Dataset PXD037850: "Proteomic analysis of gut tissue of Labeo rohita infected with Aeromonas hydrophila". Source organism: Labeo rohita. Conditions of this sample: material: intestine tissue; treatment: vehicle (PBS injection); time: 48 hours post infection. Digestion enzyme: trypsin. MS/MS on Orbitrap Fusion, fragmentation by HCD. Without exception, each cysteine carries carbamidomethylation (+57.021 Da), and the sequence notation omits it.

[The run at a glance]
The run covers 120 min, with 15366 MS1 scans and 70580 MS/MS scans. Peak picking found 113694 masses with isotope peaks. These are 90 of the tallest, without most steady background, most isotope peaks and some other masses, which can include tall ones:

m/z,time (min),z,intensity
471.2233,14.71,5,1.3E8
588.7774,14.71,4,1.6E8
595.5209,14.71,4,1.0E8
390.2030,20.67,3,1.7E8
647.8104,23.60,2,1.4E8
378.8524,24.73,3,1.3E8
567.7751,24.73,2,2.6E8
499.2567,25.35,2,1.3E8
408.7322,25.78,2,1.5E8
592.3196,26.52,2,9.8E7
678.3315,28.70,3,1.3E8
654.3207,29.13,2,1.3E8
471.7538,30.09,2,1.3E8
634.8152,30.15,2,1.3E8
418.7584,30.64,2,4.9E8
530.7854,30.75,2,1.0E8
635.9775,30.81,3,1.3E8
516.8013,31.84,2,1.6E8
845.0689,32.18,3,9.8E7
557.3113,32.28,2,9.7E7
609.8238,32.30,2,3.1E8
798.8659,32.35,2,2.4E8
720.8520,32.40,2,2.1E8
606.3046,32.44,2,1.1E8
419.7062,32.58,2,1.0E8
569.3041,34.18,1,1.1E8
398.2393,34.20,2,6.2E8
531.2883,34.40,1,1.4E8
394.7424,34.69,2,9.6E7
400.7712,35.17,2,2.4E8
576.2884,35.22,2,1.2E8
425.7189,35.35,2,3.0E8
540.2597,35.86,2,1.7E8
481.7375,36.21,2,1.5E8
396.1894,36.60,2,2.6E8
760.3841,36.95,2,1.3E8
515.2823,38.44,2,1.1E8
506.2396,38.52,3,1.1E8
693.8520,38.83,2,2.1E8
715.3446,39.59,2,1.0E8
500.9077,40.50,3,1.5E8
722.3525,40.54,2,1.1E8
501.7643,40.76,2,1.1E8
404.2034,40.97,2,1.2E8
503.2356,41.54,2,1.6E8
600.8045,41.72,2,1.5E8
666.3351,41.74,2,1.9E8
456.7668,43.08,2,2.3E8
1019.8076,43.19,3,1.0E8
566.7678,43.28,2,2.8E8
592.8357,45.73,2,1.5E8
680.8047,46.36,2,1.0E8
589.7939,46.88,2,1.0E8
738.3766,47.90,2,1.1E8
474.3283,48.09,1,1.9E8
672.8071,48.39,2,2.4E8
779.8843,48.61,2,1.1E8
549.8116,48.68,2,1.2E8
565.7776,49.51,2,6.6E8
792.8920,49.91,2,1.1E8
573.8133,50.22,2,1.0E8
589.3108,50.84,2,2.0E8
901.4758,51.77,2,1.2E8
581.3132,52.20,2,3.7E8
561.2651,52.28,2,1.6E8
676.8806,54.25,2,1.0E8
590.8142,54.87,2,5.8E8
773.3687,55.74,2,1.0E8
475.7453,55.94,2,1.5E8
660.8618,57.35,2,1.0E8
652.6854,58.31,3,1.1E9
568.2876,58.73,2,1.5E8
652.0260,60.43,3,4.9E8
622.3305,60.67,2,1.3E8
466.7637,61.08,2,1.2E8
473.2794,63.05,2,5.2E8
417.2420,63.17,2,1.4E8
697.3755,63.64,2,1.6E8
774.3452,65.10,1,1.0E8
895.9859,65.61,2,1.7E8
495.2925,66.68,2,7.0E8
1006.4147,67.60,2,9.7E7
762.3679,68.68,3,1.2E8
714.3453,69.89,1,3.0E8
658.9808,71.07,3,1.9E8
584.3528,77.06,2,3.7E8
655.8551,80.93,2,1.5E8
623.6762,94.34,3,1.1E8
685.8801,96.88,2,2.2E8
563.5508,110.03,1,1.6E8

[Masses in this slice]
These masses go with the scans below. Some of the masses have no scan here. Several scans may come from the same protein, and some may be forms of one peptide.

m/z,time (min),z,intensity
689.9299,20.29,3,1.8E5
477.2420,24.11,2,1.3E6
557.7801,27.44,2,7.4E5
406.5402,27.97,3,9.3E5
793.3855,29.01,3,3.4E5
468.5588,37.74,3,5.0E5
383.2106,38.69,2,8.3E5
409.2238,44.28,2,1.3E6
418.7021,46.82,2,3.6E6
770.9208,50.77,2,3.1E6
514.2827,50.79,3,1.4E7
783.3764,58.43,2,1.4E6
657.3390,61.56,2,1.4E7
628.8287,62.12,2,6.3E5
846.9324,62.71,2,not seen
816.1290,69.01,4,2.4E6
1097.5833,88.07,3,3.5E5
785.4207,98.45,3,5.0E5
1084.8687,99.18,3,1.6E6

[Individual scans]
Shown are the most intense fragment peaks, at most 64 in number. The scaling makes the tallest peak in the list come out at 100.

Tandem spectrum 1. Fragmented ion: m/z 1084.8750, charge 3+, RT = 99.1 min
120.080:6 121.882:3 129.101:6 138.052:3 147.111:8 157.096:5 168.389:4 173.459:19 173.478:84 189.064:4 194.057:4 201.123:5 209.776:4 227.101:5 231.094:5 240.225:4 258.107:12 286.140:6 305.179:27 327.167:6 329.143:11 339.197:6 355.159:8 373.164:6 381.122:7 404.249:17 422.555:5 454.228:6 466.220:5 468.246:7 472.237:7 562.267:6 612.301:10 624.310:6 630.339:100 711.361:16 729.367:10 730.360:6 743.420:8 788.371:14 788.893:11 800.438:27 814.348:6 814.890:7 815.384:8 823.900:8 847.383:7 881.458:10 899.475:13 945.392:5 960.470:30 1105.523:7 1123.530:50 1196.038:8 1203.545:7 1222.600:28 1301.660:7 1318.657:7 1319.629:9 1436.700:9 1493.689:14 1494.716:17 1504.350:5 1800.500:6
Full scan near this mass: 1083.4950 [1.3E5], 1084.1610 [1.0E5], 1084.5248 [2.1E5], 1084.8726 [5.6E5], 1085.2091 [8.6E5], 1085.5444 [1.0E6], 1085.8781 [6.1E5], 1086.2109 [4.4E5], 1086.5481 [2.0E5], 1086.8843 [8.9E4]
Peak assignments: 147.111 y1 +K, 305.179 y3 +GT, 404.249 y4 +V, 630.339 y6 +PE, 743.420 y7 +L, 800.438 y8 +G, 960.470 y9 +C, 1123.530 y10 +Y, 562.267 y10(2+), 1222.600 y11 +V, 1436.700 y13 +DV, 1493.689 y14 +G, 286.140 b3 +VEG, 373.164 b4 +S, 472.237 b5 +V, 729.367 b8 +GTV, 899.475 b10 +GI, 1318.657 b14, 129.101 y1-18, 1105.523 y10-18, 355.159 b4-18, 454.228 b5-18, 612.301 b7-18, 711.361 b8-18, 881.458 b10-18, 201.123 a2, 157.096 internal VG, 227.101 internal PE, 258.107 internal QE, 329.143 internal AQE, 120.080 F immonium
Suggested sequence: VEGSVGTVGISNFAQEALGDVVYCGLPEVGTK 0.99
Protein: Glycine cleavage system H protein (H4Q32_000965, A0ABQ8MH05)

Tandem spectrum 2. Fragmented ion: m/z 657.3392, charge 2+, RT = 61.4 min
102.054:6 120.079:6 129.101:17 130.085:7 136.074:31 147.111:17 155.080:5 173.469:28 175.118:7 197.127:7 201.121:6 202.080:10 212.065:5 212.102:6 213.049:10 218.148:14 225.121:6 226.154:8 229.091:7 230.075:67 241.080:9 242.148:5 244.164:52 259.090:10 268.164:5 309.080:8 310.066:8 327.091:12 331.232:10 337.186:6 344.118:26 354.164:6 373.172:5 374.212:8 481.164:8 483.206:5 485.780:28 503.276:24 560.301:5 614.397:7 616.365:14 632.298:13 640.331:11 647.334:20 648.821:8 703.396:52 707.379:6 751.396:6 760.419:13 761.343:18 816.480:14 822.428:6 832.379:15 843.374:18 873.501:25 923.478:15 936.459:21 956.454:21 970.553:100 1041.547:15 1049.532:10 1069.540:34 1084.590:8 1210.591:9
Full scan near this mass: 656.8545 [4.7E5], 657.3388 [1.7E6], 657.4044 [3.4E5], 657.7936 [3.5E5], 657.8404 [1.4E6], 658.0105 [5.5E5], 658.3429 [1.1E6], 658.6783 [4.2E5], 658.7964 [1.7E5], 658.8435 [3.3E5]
Peak assignments: 147.111 y1 +K, 218.148 y2 +A, 331.232 y3 +I, 503.276 y5 +GD, 616.365 y6 +I, 703.396 y7 +S, 816.480 y8 +I, 873.501 y9 +G, 970.553 y10 +P, 485.780 y10(2+), 1084.590 y11 +N, 230.075 b2 +ND, 344.118 b3 +N, 129.101 y1-18, 130.085 y1-17, 201.121 y2-17, 212.065 b2-18, 213.049 b2-17, 327.091 b3-17, 481.164 b5-17, 202.080 a2, 648.821 prec-17(2+), 155.080 internal PG, 212.102 internal NP, 268.164 internal PGI, 373.172 internal SIGD
Suggested sequence: NDNPGISIGDIAK 0.99
Protein: High mobility group protein B2 (H4Q32_005065, A0ABQ8MZV9)

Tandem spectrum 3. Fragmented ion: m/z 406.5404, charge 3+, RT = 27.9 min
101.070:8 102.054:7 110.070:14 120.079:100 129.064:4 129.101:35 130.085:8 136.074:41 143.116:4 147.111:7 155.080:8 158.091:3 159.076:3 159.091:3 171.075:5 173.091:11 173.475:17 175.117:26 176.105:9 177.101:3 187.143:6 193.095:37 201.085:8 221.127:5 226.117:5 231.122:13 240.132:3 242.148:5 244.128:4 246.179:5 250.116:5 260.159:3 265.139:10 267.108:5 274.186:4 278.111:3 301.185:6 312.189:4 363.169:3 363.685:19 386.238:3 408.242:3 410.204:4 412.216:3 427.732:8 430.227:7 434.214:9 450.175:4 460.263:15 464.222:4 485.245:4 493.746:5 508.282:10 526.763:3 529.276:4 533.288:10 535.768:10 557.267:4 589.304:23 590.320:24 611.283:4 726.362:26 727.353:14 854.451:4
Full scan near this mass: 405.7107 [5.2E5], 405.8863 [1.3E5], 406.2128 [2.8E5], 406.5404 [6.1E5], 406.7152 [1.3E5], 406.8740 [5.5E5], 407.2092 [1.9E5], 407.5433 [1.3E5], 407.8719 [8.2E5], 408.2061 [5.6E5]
Peak assignments: 175.117 y1 +R, 274.186 y2 +V, 460.263 y3 +W, 589.304 y4 +E, 726.362 y5 +H, 363.685 y5(2+), 854.451 y6 +K, 427.732 y6(2+), 485.245 y7(2+) +D, 535.768 y8(2+) +T, 158.091 y1-17, 526.763 y8-18(2+), 611.283 b5-18, 221.127 a2, 244.128 internal DK, 267.108 internal HE, 102.054 E immonium, 110.070 H immonium, 120.079 F immonium, 159.091 W immonium
Suggested sequence: FTDKHEWVR 0.99
Protein: Glycine cleavage system H protein (H4Q32_000965, A0ABQ8MH05)

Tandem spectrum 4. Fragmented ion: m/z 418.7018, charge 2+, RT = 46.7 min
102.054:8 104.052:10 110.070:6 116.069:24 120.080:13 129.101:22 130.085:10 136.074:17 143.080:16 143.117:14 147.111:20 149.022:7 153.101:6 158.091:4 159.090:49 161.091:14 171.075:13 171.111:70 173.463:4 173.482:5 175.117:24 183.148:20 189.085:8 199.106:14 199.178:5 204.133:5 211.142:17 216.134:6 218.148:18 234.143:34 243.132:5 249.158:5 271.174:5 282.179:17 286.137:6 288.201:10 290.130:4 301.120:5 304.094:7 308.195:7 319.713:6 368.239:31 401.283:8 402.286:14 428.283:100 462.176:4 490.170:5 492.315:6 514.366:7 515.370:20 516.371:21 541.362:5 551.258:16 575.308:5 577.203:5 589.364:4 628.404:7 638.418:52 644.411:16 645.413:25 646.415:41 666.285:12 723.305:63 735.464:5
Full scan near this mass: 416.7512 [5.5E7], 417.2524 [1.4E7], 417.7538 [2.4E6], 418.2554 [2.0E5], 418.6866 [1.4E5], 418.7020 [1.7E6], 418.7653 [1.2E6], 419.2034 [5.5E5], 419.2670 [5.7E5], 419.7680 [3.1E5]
Peak assignments: 147.111 y1 +K, 234.143 y2 +S, 551.258 y4 +MW, 666.285 y5 +D, 723.305 y6 +G, 171.111 b2 +LG, 286.137 b3 +D, 129.101 y1-18, 130.085 y1-17, 216.134 y2-18, 153.101 b2-18, 143.117 a2, 304.094 internal GDM, 490.170 internal GDMW, 104.052 M immonium, 159.090 W immonium
Suggested sequence: LGDMWSK 0.80
Protein: High mobility group protein B2 (H4Q32_005065, A0ABQ8MZV9), if the peptide is right

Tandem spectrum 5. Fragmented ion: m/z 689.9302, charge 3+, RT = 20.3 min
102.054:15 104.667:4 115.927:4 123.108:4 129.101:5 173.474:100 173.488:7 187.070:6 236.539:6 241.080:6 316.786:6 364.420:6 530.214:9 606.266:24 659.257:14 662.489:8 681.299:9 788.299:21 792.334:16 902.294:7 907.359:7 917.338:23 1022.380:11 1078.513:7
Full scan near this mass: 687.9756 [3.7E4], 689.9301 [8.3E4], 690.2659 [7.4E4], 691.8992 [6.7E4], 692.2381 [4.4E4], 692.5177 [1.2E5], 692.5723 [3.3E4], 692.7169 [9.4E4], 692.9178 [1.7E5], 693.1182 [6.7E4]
Peak assignments: 606.266 y6, 792.334 y8 +GE, 907.359 y9 +D, 1022.380 y10 +D, 530.214 b4, 659.257 b5 +E, 788.299 b6 +E, 917.338 b7 +E, 129.101 y1-18, 102.054 E immonium
Suggested sequence: REEDEEEEDDGEGGESEK 0.90
Protein: Calcium-binding 1-like protein (ROHU_008675, A0A498MDW3)

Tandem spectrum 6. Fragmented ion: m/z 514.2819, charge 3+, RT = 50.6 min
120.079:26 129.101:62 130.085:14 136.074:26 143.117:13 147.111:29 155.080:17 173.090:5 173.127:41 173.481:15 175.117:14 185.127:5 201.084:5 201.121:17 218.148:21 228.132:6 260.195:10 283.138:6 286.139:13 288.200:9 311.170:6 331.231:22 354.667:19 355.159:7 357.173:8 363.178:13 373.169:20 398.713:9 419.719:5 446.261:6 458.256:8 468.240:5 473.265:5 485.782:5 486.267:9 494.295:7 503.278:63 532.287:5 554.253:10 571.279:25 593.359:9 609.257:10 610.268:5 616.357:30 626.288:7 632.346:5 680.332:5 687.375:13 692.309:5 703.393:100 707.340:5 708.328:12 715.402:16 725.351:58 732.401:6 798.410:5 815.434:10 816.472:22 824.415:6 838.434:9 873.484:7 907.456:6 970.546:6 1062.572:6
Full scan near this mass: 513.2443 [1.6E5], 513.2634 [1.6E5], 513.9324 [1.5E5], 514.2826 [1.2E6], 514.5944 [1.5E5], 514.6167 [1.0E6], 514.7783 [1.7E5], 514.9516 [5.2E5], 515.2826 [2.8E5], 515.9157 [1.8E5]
Against scan 2, the neutral mass is about 227.16 Da heavier. Shared peaks include that scan's y2, y3, y5, y6, y7, y8, y10 and y10(2+). Shifted by that mass: that scan's b3 to 571.279 (b5 here).
Peak assignments: 147.111 y1 +K, 218.148 y2 +A, 331.231 y3 +I, 446.261 y4 +D, 503.278 y5 +G, 616.357 y6 +I, 703.393 y7 +S, 816.472 y8 +I, 970.546 y10 +PG, 485.782 y10(2+), 571.279 b5, 286.139 b5(2+), 725.351 b7 +PG, 363.178 b7(2+), 838.434 b8 +I, 419.719 b8(2+), 129.101 y1-18, 130.085 y1-17, 201.121 y2-17, 554.253 b5-17, 707.340 b7-18, 708.328 b7-17, 354.667 b7-17(2+), 907.456 b9-18, 155.080 internal PG, 185.127 internal IA, 357.173 internal GDIA, 373.169 internal SIGD
Suggested sequence: VKNDNPGISIGDIAK 0.99
Protein: High mobility group protein B2 (H4Q32_005065, A0ABQ8MZV9)

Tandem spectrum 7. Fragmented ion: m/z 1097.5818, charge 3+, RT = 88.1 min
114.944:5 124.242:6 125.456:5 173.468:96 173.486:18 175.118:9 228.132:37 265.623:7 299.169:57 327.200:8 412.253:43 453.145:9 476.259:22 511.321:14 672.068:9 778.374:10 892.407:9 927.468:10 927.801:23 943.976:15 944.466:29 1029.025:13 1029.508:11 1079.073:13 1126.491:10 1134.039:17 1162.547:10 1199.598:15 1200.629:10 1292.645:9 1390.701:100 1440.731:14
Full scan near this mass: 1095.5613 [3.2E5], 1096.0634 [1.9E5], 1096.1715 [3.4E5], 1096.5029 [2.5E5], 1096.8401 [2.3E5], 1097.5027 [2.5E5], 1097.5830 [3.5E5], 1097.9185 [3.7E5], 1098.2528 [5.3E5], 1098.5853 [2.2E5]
Peak assignments: 175.118 y1 +R, 476.259 y4 +MGI, 943.976 y19(2+), 1029.025 y21(2+) +AV, 1292.645 y26(2+), 1390.701 y28(2+) +PV, 228.132 b2 +NL, 299.169 b3 +A, 412.253 b4 +L, 511.321 b5 +V
Suggested sequence: NLALVPVADNQVAVPSSVGGMVRPVTGADMGIR 0.90
Protein: Syndecan binding 2 (ROHU_030199, A0A498LUF9)

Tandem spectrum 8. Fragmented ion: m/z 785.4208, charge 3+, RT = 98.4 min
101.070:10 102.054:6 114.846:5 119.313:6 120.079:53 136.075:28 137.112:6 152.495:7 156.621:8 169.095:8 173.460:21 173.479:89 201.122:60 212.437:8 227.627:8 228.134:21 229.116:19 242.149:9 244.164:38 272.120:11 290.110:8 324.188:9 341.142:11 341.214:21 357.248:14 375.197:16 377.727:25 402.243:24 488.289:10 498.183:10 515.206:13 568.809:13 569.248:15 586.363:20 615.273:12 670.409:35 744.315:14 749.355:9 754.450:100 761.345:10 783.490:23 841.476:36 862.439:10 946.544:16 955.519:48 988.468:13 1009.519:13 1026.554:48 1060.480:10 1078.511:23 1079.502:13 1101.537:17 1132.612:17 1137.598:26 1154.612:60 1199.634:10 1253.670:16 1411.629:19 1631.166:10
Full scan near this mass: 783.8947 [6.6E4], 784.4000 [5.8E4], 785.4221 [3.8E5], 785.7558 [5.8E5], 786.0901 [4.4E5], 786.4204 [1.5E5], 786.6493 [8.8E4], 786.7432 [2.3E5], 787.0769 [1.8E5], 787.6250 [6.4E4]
Peak assignments: 402.243 y4, 586.363 y6 +AL, 754.450 y8 +PA, 377.727 y8(2+), 841.476 y9 +S, 955.519 y10 +N, 1026.554 y11 +A, 1154.612 y12 +Q, 1253.670 y13 +V, 229.116 b2 +DI, 515.206 b5 +DNG, 761.345 b7 +VF, 988.468 b9 +VQ, 1101.537 b10 +L, 1009.519 y11-17, 1137.598 y12-17, 568.809 y12-18(2+), 498.183 b5-17, 744.315 b7-17, 201.122 a2, 169.095 internal PA, 228.134 internal VQ, 242.149 internal QL, 341.214 internal VQL, 375.197 internal FVQ, 101.070 Q immonium, 120.079 F immonium
Suggested sequence: DIDNGVFVQLVQANSPAALGGLR 0.99
Protein: Syndecan binding 2 (ROHU_030199, A0A498LUF9)

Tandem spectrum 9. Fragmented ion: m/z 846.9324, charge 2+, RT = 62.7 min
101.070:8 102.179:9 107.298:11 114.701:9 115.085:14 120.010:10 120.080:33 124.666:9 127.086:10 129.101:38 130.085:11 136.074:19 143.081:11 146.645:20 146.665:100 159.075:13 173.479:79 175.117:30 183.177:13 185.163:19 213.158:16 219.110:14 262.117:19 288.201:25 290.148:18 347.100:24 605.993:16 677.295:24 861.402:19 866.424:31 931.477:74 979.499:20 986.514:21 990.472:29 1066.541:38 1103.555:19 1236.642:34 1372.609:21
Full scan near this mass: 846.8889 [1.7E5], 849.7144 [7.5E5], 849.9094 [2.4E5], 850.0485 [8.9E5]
Peak assignments: nothing assigned
Suggested sequence: unknown

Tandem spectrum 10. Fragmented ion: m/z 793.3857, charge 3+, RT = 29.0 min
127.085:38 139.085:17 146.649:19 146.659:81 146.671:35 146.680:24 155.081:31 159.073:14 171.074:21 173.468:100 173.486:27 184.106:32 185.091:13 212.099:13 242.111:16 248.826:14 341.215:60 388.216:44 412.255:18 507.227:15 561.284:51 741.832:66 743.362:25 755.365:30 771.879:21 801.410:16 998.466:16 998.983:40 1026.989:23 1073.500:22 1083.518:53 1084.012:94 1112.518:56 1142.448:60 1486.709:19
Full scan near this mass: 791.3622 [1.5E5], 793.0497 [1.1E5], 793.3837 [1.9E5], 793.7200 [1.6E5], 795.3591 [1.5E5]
Peak assignments: nothing assigned
Suggested sequence: unidentified

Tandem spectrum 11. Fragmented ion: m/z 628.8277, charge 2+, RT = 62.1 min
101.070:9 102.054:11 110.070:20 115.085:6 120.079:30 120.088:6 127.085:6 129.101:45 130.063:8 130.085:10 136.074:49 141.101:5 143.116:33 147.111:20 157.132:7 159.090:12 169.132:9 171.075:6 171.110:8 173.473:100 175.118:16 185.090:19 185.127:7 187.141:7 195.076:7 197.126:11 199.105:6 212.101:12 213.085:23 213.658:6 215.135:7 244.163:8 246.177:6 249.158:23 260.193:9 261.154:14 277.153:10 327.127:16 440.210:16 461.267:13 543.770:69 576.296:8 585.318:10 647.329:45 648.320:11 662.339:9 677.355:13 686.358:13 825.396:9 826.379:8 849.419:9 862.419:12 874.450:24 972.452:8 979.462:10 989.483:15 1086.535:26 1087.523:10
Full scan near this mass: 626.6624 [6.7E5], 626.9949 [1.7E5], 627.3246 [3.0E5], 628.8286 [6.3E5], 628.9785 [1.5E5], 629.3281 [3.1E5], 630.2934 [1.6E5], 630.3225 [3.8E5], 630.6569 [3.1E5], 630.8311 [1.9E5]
Peak assignments: 147.111 y1 +K, 261.154 y2 +N, 461.267 y4 +SL, 576.296 y5 +D, 647.329 y6 +A, 874.450 y8 +NI, 989.483 y9 +D, 1086.535 y10 +P, 543.770 y10(2+), 171.110 b2 +GL, 129.101 y1-18, 130.085 y1-17, 972.452 y9-17, 979.462 b10-17, 143.116 a2, 327.127 internal PDN, 440.210 internal LPDN
Suggested sequence: GLPDNIADSLNK 0.99
Protein: Malate dehydrogenase, cytoplasmic (ROHU_018147, A0A498NFB1)

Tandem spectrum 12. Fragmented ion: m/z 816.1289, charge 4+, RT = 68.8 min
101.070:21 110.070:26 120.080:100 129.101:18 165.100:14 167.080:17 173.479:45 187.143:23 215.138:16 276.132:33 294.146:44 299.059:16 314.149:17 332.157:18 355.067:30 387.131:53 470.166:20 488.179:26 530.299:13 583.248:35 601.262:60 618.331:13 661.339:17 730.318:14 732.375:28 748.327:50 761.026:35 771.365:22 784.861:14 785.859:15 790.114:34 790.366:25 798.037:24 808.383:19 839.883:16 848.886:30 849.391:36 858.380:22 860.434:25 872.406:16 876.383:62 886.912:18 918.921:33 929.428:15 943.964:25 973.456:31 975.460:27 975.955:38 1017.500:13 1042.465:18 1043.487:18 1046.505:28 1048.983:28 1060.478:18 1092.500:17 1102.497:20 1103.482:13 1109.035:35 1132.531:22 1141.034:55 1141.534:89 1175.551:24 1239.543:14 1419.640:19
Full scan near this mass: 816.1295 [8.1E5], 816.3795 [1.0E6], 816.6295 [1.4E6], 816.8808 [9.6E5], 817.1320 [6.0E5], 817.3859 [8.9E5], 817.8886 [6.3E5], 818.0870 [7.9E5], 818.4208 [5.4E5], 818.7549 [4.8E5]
Peak assignments: 387.131 b3 +CPE, 488.179 b4 +T, 601.262 b5 +L, 748.327 b6 +F, 876.383 b7 +Q, 973.456 b8 +P, 1060.478 b9 +S, 129.101 y1-18, 1092.500 y19-18(2+), 470.166 b4-18, 583.248 b5-18, 730.318 b6-18, 858.380 b7-18, 1042.465 b9-18, 314.149 internal PSF-18, 332.157 internal PSF, 101.070 Q immonium, 110.070 H immonium, 120.080 F immonium
Suggested sequence: CPETLFQPSFLGMESCGIHETTFNSIMK 0.40

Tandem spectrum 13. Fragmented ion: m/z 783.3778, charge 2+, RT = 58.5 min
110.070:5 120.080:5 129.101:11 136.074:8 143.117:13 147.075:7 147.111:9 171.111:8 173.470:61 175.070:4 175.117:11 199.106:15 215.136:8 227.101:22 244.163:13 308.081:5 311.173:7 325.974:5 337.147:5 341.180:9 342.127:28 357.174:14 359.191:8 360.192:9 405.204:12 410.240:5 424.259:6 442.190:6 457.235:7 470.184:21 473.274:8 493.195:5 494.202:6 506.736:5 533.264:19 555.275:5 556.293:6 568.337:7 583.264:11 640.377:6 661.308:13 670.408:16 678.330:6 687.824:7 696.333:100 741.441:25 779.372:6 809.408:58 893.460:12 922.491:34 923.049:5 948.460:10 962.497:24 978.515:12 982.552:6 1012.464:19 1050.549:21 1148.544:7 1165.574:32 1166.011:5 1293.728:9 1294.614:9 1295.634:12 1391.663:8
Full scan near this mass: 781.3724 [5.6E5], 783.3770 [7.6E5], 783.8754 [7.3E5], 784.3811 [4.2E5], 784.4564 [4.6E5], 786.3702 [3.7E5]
Peak assignments: 175.117 y1 +R, 405.204 y3 +TE, 533.264 y4 +Q, 809.408 y6 +LY, 922.491 y7 +I, 1050.549 y8 +Q, 1165.574 y9 +D, 1294.614 y10 +E, 1391.663 y11 +P, 175.070 b2 +SS, 1148.544 y9-17, 687.824 y11-17(2+), 147.075 a2, 342.127 internal PED, 357.174 internal DQI, 470.184 internal PEDQ, 583.264 internal PEDQI, 136.074 Y immonium
Suggested sequence: SSPEDQILYQTER 0.99
Protein: Calcium-binding 1-like protein (ROHU_008675, A0A498MDW3)

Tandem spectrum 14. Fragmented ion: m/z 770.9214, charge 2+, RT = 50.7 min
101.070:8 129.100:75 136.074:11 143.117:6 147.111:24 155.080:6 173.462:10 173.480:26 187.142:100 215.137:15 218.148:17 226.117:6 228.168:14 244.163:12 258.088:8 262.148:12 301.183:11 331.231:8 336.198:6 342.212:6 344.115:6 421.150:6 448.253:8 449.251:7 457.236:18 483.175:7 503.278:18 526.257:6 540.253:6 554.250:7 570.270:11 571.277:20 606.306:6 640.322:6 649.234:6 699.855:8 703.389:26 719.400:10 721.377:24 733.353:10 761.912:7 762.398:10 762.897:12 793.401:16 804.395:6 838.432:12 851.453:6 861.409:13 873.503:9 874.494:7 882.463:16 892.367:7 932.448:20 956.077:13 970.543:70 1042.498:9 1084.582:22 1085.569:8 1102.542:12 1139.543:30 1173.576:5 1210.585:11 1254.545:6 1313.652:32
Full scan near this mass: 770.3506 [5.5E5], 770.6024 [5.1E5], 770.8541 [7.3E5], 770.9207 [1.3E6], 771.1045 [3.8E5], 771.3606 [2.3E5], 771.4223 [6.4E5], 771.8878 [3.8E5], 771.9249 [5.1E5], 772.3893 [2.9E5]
Same neutral mass as scan 6, in a different charge state and at about the same time. Recurring here: scan 6's b5, b8, y1, y2, y3, y5, y7 and y10.
Peak assignments: 147.111 y1 +K, 218.148 y2 +A, 331.231 y3 +I, 503.278 y5 +GD, 703.389 y7 +SI, 873.503 y9 +GI, 970.543 y10 +P, 1084.582 y11 +N, 1313.652 y13 +ND, 721.377 y14(2+) +K, 228.168 b2 +VK, 342.212 b3 +N, 457.236 b4 +D, 571.277 b5 +N, 838.432 b8 +PGI, 1210.585 b12, 129.100 y1-18, 554.250 b5-17, 761.912 prec-18(2+), 762.398 prec-17(2+), 344.115 internal NDN, 762.897 prec-17(2+) isotope
Suggested sequence: VKNDNPGISIGDIAK 0.99
Protein: High mobility group protein B2 (H4Q32_005065, A0ABQ8MZV9)
Another precursor seems to contribute: TLSAGSHAEHDGKPYCNNPCYSALFGPK, charge 4, m/z 770.35; its peaks: 215.137 b2, 244.163 y2, 301.183 y3, 448.253 y4, 719.400 y7, 882.463 y8, 1139.543 y10

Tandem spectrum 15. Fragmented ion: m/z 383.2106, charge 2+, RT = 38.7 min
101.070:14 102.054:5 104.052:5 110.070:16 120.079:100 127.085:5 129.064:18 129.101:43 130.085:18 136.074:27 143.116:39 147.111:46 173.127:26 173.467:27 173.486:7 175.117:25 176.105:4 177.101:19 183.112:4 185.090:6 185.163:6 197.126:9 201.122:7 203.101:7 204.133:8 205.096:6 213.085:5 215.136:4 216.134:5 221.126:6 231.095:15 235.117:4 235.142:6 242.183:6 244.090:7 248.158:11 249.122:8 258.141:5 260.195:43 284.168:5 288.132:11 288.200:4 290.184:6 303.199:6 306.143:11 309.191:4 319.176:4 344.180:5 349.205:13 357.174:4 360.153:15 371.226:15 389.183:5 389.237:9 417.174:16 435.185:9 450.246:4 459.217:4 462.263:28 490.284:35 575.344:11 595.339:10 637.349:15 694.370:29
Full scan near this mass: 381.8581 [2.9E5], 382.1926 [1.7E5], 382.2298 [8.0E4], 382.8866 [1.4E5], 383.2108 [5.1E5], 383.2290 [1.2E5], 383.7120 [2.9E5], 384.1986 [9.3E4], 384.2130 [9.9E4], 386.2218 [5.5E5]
Peak assignments: 147.111 y1 +K, 260.195 y2 +L, 389.237 y3 +E, 490.284 y4 +T, 637.349 y5 +F, 319.176 y5(2+), 694.370 y6 +G, 129.064 b2 +AG, 129.101 y1-18, 130.085 y1-17, 242.183 y2-18, 371.226 y3-18, 101.070 a2, 288.132 internal GFT-18, 306.143 internal GFT, 344.180 internal TEL, 435.185 internal GFTE, 102.054 E immonium, 120.079 F immonium
Suggested sequence: AGFTELK 0.99
Protein: Aspartyl aminopeptidase (ROHU_015518, A0A498NNV5)

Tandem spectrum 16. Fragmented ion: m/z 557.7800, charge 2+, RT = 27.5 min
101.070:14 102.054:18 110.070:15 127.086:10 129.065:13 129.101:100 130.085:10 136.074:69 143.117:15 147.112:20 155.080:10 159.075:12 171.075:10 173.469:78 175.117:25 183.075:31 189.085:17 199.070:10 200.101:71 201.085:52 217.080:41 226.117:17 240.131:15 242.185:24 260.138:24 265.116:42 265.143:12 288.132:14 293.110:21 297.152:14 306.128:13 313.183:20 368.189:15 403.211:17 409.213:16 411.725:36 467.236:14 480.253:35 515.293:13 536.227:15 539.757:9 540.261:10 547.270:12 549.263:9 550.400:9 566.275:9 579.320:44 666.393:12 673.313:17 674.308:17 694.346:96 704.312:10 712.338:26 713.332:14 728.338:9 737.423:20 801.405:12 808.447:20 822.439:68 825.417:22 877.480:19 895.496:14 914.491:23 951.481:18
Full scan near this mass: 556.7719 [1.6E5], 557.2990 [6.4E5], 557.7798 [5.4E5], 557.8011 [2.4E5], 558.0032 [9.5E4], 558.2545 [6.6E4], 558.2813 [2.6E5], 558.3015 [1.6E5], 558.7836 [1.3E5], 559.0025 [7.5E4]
Peak assignments: 175.117 y1 +R, 409.213 y3 +AY, 480.253 y4 +A, 579.320 y5 +V, 694.346 y6 +D, 822.439 y7 +K, 411.725 y7(2+), 951.481 y8 +E, 293.110 b2 +YE, 536.227 b4 +KD, 403.211 y7-17(2+), 467.236 y8-18(2+), 265.116 a2, 549.263 prec-17(2+), 102.054 E immonium, 136.074 Y immonium
Suggested sequence: YEKDVAAYR 0.99
Protein: High mobility group protein B2 (H4Q32_005065, A0ABQ8MZV9)
Another precursor seems to contribute: AQLKPQAASEA, charge 2, m/z 557.30; its peaks: 200.101 b2, 306.128 y3, 313.183 b3, 673.313 y7, 737.423 b7, 801.405 y8, 895.496 b9, 914.491 y9

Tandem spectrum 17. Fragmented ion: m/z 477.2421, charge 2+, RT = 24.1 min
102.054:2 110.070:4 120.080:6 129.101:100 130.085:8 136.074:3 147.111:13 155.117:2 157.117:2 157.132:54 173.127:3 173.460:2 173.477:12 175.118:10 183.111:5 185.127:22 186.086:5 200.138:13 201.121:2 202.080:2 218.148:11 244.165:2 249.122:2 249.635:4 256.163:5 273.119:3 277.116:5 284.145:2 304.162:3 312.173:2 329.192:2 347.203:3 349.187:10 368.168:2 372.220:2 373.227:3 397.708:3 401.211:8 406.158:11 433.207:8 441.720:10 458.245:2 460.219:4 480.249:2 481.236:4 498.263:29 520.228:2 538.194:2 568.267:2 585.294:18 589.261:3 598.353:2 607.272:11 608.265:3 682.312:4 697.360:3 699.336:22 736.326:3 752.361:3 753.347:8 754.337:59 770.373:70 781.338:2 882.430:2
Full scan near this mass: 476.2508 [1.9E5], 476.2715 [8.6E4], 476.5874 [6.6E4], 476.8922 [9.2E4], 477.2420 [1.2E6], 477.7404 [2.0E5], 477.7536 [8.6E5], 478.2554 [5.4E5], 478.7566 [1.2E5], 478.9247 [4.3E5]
Peak assignments: 147.111 y1 +K, 218.148 y2 +A, 349.187 y3 +M, 607.272 y5 +EE, 754.337 y6 +F, 882.430 y7 +K, 441.720 y7(2+), 200.138 b2 +AK, 347.203 b3 +F, 736.326 b6 +EEM, 129.101 y1-18, 130.085 y1-17, 201.121 y2-17, 460.219 y4-18, 589.261 y5-18, 433.207 y7-17(2+), 183.111 b2-17, 329.192 b3-18, 406.158 internal FEE, 102.054 E immonium, 120.080 F immonium
Suggested sequence: AKFEEMAK 0.99
Protein: High mobility group protein B2 (H4Q32_005065, A0ABQ8MZV9)
Another precursor seems to contribute: AIANSPPER, charge 2, m/z 477.75; its peaks: 175.118 y1, 185.127 b2, 256.163 b3, 401.211 y3, 498.263 y4, 585.294 y5, 699.336 y6, 770.373 y7

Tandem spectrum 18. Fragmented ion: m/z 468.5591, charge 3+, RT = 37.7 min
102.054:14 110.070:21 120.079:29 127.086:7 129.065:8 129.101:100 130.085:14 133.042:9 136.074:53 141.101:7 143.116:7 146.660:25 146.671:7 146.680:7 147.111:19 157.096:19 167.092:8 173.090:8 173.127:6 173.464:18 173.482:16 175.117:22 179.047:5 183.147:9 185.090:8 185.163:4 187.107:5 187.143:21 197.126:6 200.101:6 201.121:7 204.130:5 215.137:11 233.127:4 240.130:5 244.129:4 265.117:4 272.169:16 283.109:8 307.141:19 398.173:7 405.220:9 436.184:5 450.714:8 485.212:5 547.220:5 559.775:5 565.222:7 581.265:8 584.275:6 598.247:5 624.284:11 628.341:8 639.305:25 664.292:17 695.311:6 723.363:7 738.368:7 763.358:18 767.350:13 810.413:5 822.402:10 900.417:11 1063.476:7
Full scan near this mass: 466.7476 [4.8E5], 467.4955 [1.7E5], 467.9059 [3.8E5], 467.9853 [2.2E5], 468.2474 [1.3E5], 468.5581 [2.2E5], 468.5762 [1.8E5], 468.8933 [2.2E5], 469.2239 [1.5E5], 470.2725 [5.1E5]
Peak assignments: 147.111 y1 +K, 307.141 y2 +C, 436.184 y3 +E, 565.222 y4 +E, 664.292 y5 +V, 763.358 y6 +V, 900.417 y7 +H, 450.714 y7(2+), 1063.476 y8 +Y, 624.284 y10(2+) +SP, 157.096 b2 +GV, 244.129 b3 +S, 130.085 y1-17, 547.220 y4-18, 129.101 a2, 185.090 internal SP, 187.107 internal VS, 485.212 internal SPYH, 102.054 E immonium, 110.070 H immonium, 133.042 C(cam) immonium, 136.074 Y immonium
Suggested sequence: GVSPYHVVEECK 0.99
Protein: Aspartyl aminopeptidase (ROHU_015518, A0A498NNV5)

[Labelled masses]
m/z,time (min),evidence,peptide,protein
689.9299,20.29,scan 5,REEDEEEEDDGEGGESEK,Calcium-binding 1-like protein (A0A498MDW3)
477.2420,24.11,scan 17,AKFEEMAK,High mobility group protein B2 (A0ABQ8MZV9)
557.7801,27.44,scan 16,YEKDVAAYR,High mobility group protein B2 (A0ABQ8MZV9)
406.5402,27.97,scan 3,FTDKHEWVR,Glycine cleavage system H protein (A0ABQ8MH05)
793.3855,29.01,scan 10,unknown,-
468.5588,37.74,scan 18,GVSPYHVVEECK,Aspartyl aminopeptidase (A0A498NNV5)
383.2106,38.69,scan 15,AGFTELK,Aspartyl aminopeptidase (A0A498NNV5)
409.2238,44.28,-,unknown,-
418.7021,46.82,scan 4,LGDMWSK (uncertain),"High mobility group protein B2 (A0ABQ8MZV9), if the peptide is right"
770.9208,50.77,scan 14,VKNDNPGISIGDIAK,High mobility group protein B2 (A0ABQ8MZV9)
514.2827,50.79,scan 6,VKNDNPGISIGDIAK,High mobility group protein B2 (A0ABQ8MZV9)
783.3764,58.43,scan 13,SSPEDQILYQTER,Calcium-binding 1-like protein (A0A498MDW3)
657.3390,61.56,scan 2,NDNPGISIGDIAK,High mobility group protein B2 (A0ABQ8MZV9)
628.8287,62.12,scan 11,GLPDNIADSLNK,"Malate dehydrogenase, cytoplasmic (A0A498NFB1)"
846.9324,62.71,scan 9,unknown,-
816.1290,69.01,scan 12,CPETLFQPSFLGMESCGIHETTFNSIMK (only a guess),-
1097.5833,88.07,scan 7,NLALVPVADNQVAVPSSVGGMVRPVTGADMGIR,Syndecan binding 2 (A0A498LUF9)
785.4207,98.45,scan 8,DIDNGVFVQLVQANSPAALGGLR,Syndecan binding 2 (A0A498LUF9)
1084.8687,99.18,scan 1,VEGSVGTVGISNFAQEALGDVVYCGLPEVGTK,Glycine cleavage system H protein (A0ABQ8MH05)

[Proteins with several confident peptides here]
- Scans 1 and 3: 2 peptides of Glycine cleavage system H protein (H4Q32_000965, A0ABQ8MH05). These scans cover residues 45-85 of its 165 residues.
- Scans 2, 6, 14, 16 and 17: 4 peptides of High mobility group protein B2 (H4Q32_005065, A0ABQ8MZV9). These scans cover residues 57-64, 113-127 and 155-163 of its 215 residues. Scan 4 may belong here too.
- Scans 5 and 13: 2 peptides of Calcium-binding 1-like protein (ROHU_008675, A0A498MDW3). These scans cover residues 412-424 and 551-568 of its 617 residues.
- Scans 7 and 8: 2 peptides of Syndecan binding 2 (ROHU_030199, A0A498LUF9). These scans cover residues 74-106 and 133-155 of its 283 residues.
- Scans 15 and 18: 2 peptides of Aspartyl aminopeptidase (ROHU_015518, A0A498NNV5). These scans cover residues 554-565 and 571-577 of its 711 residues.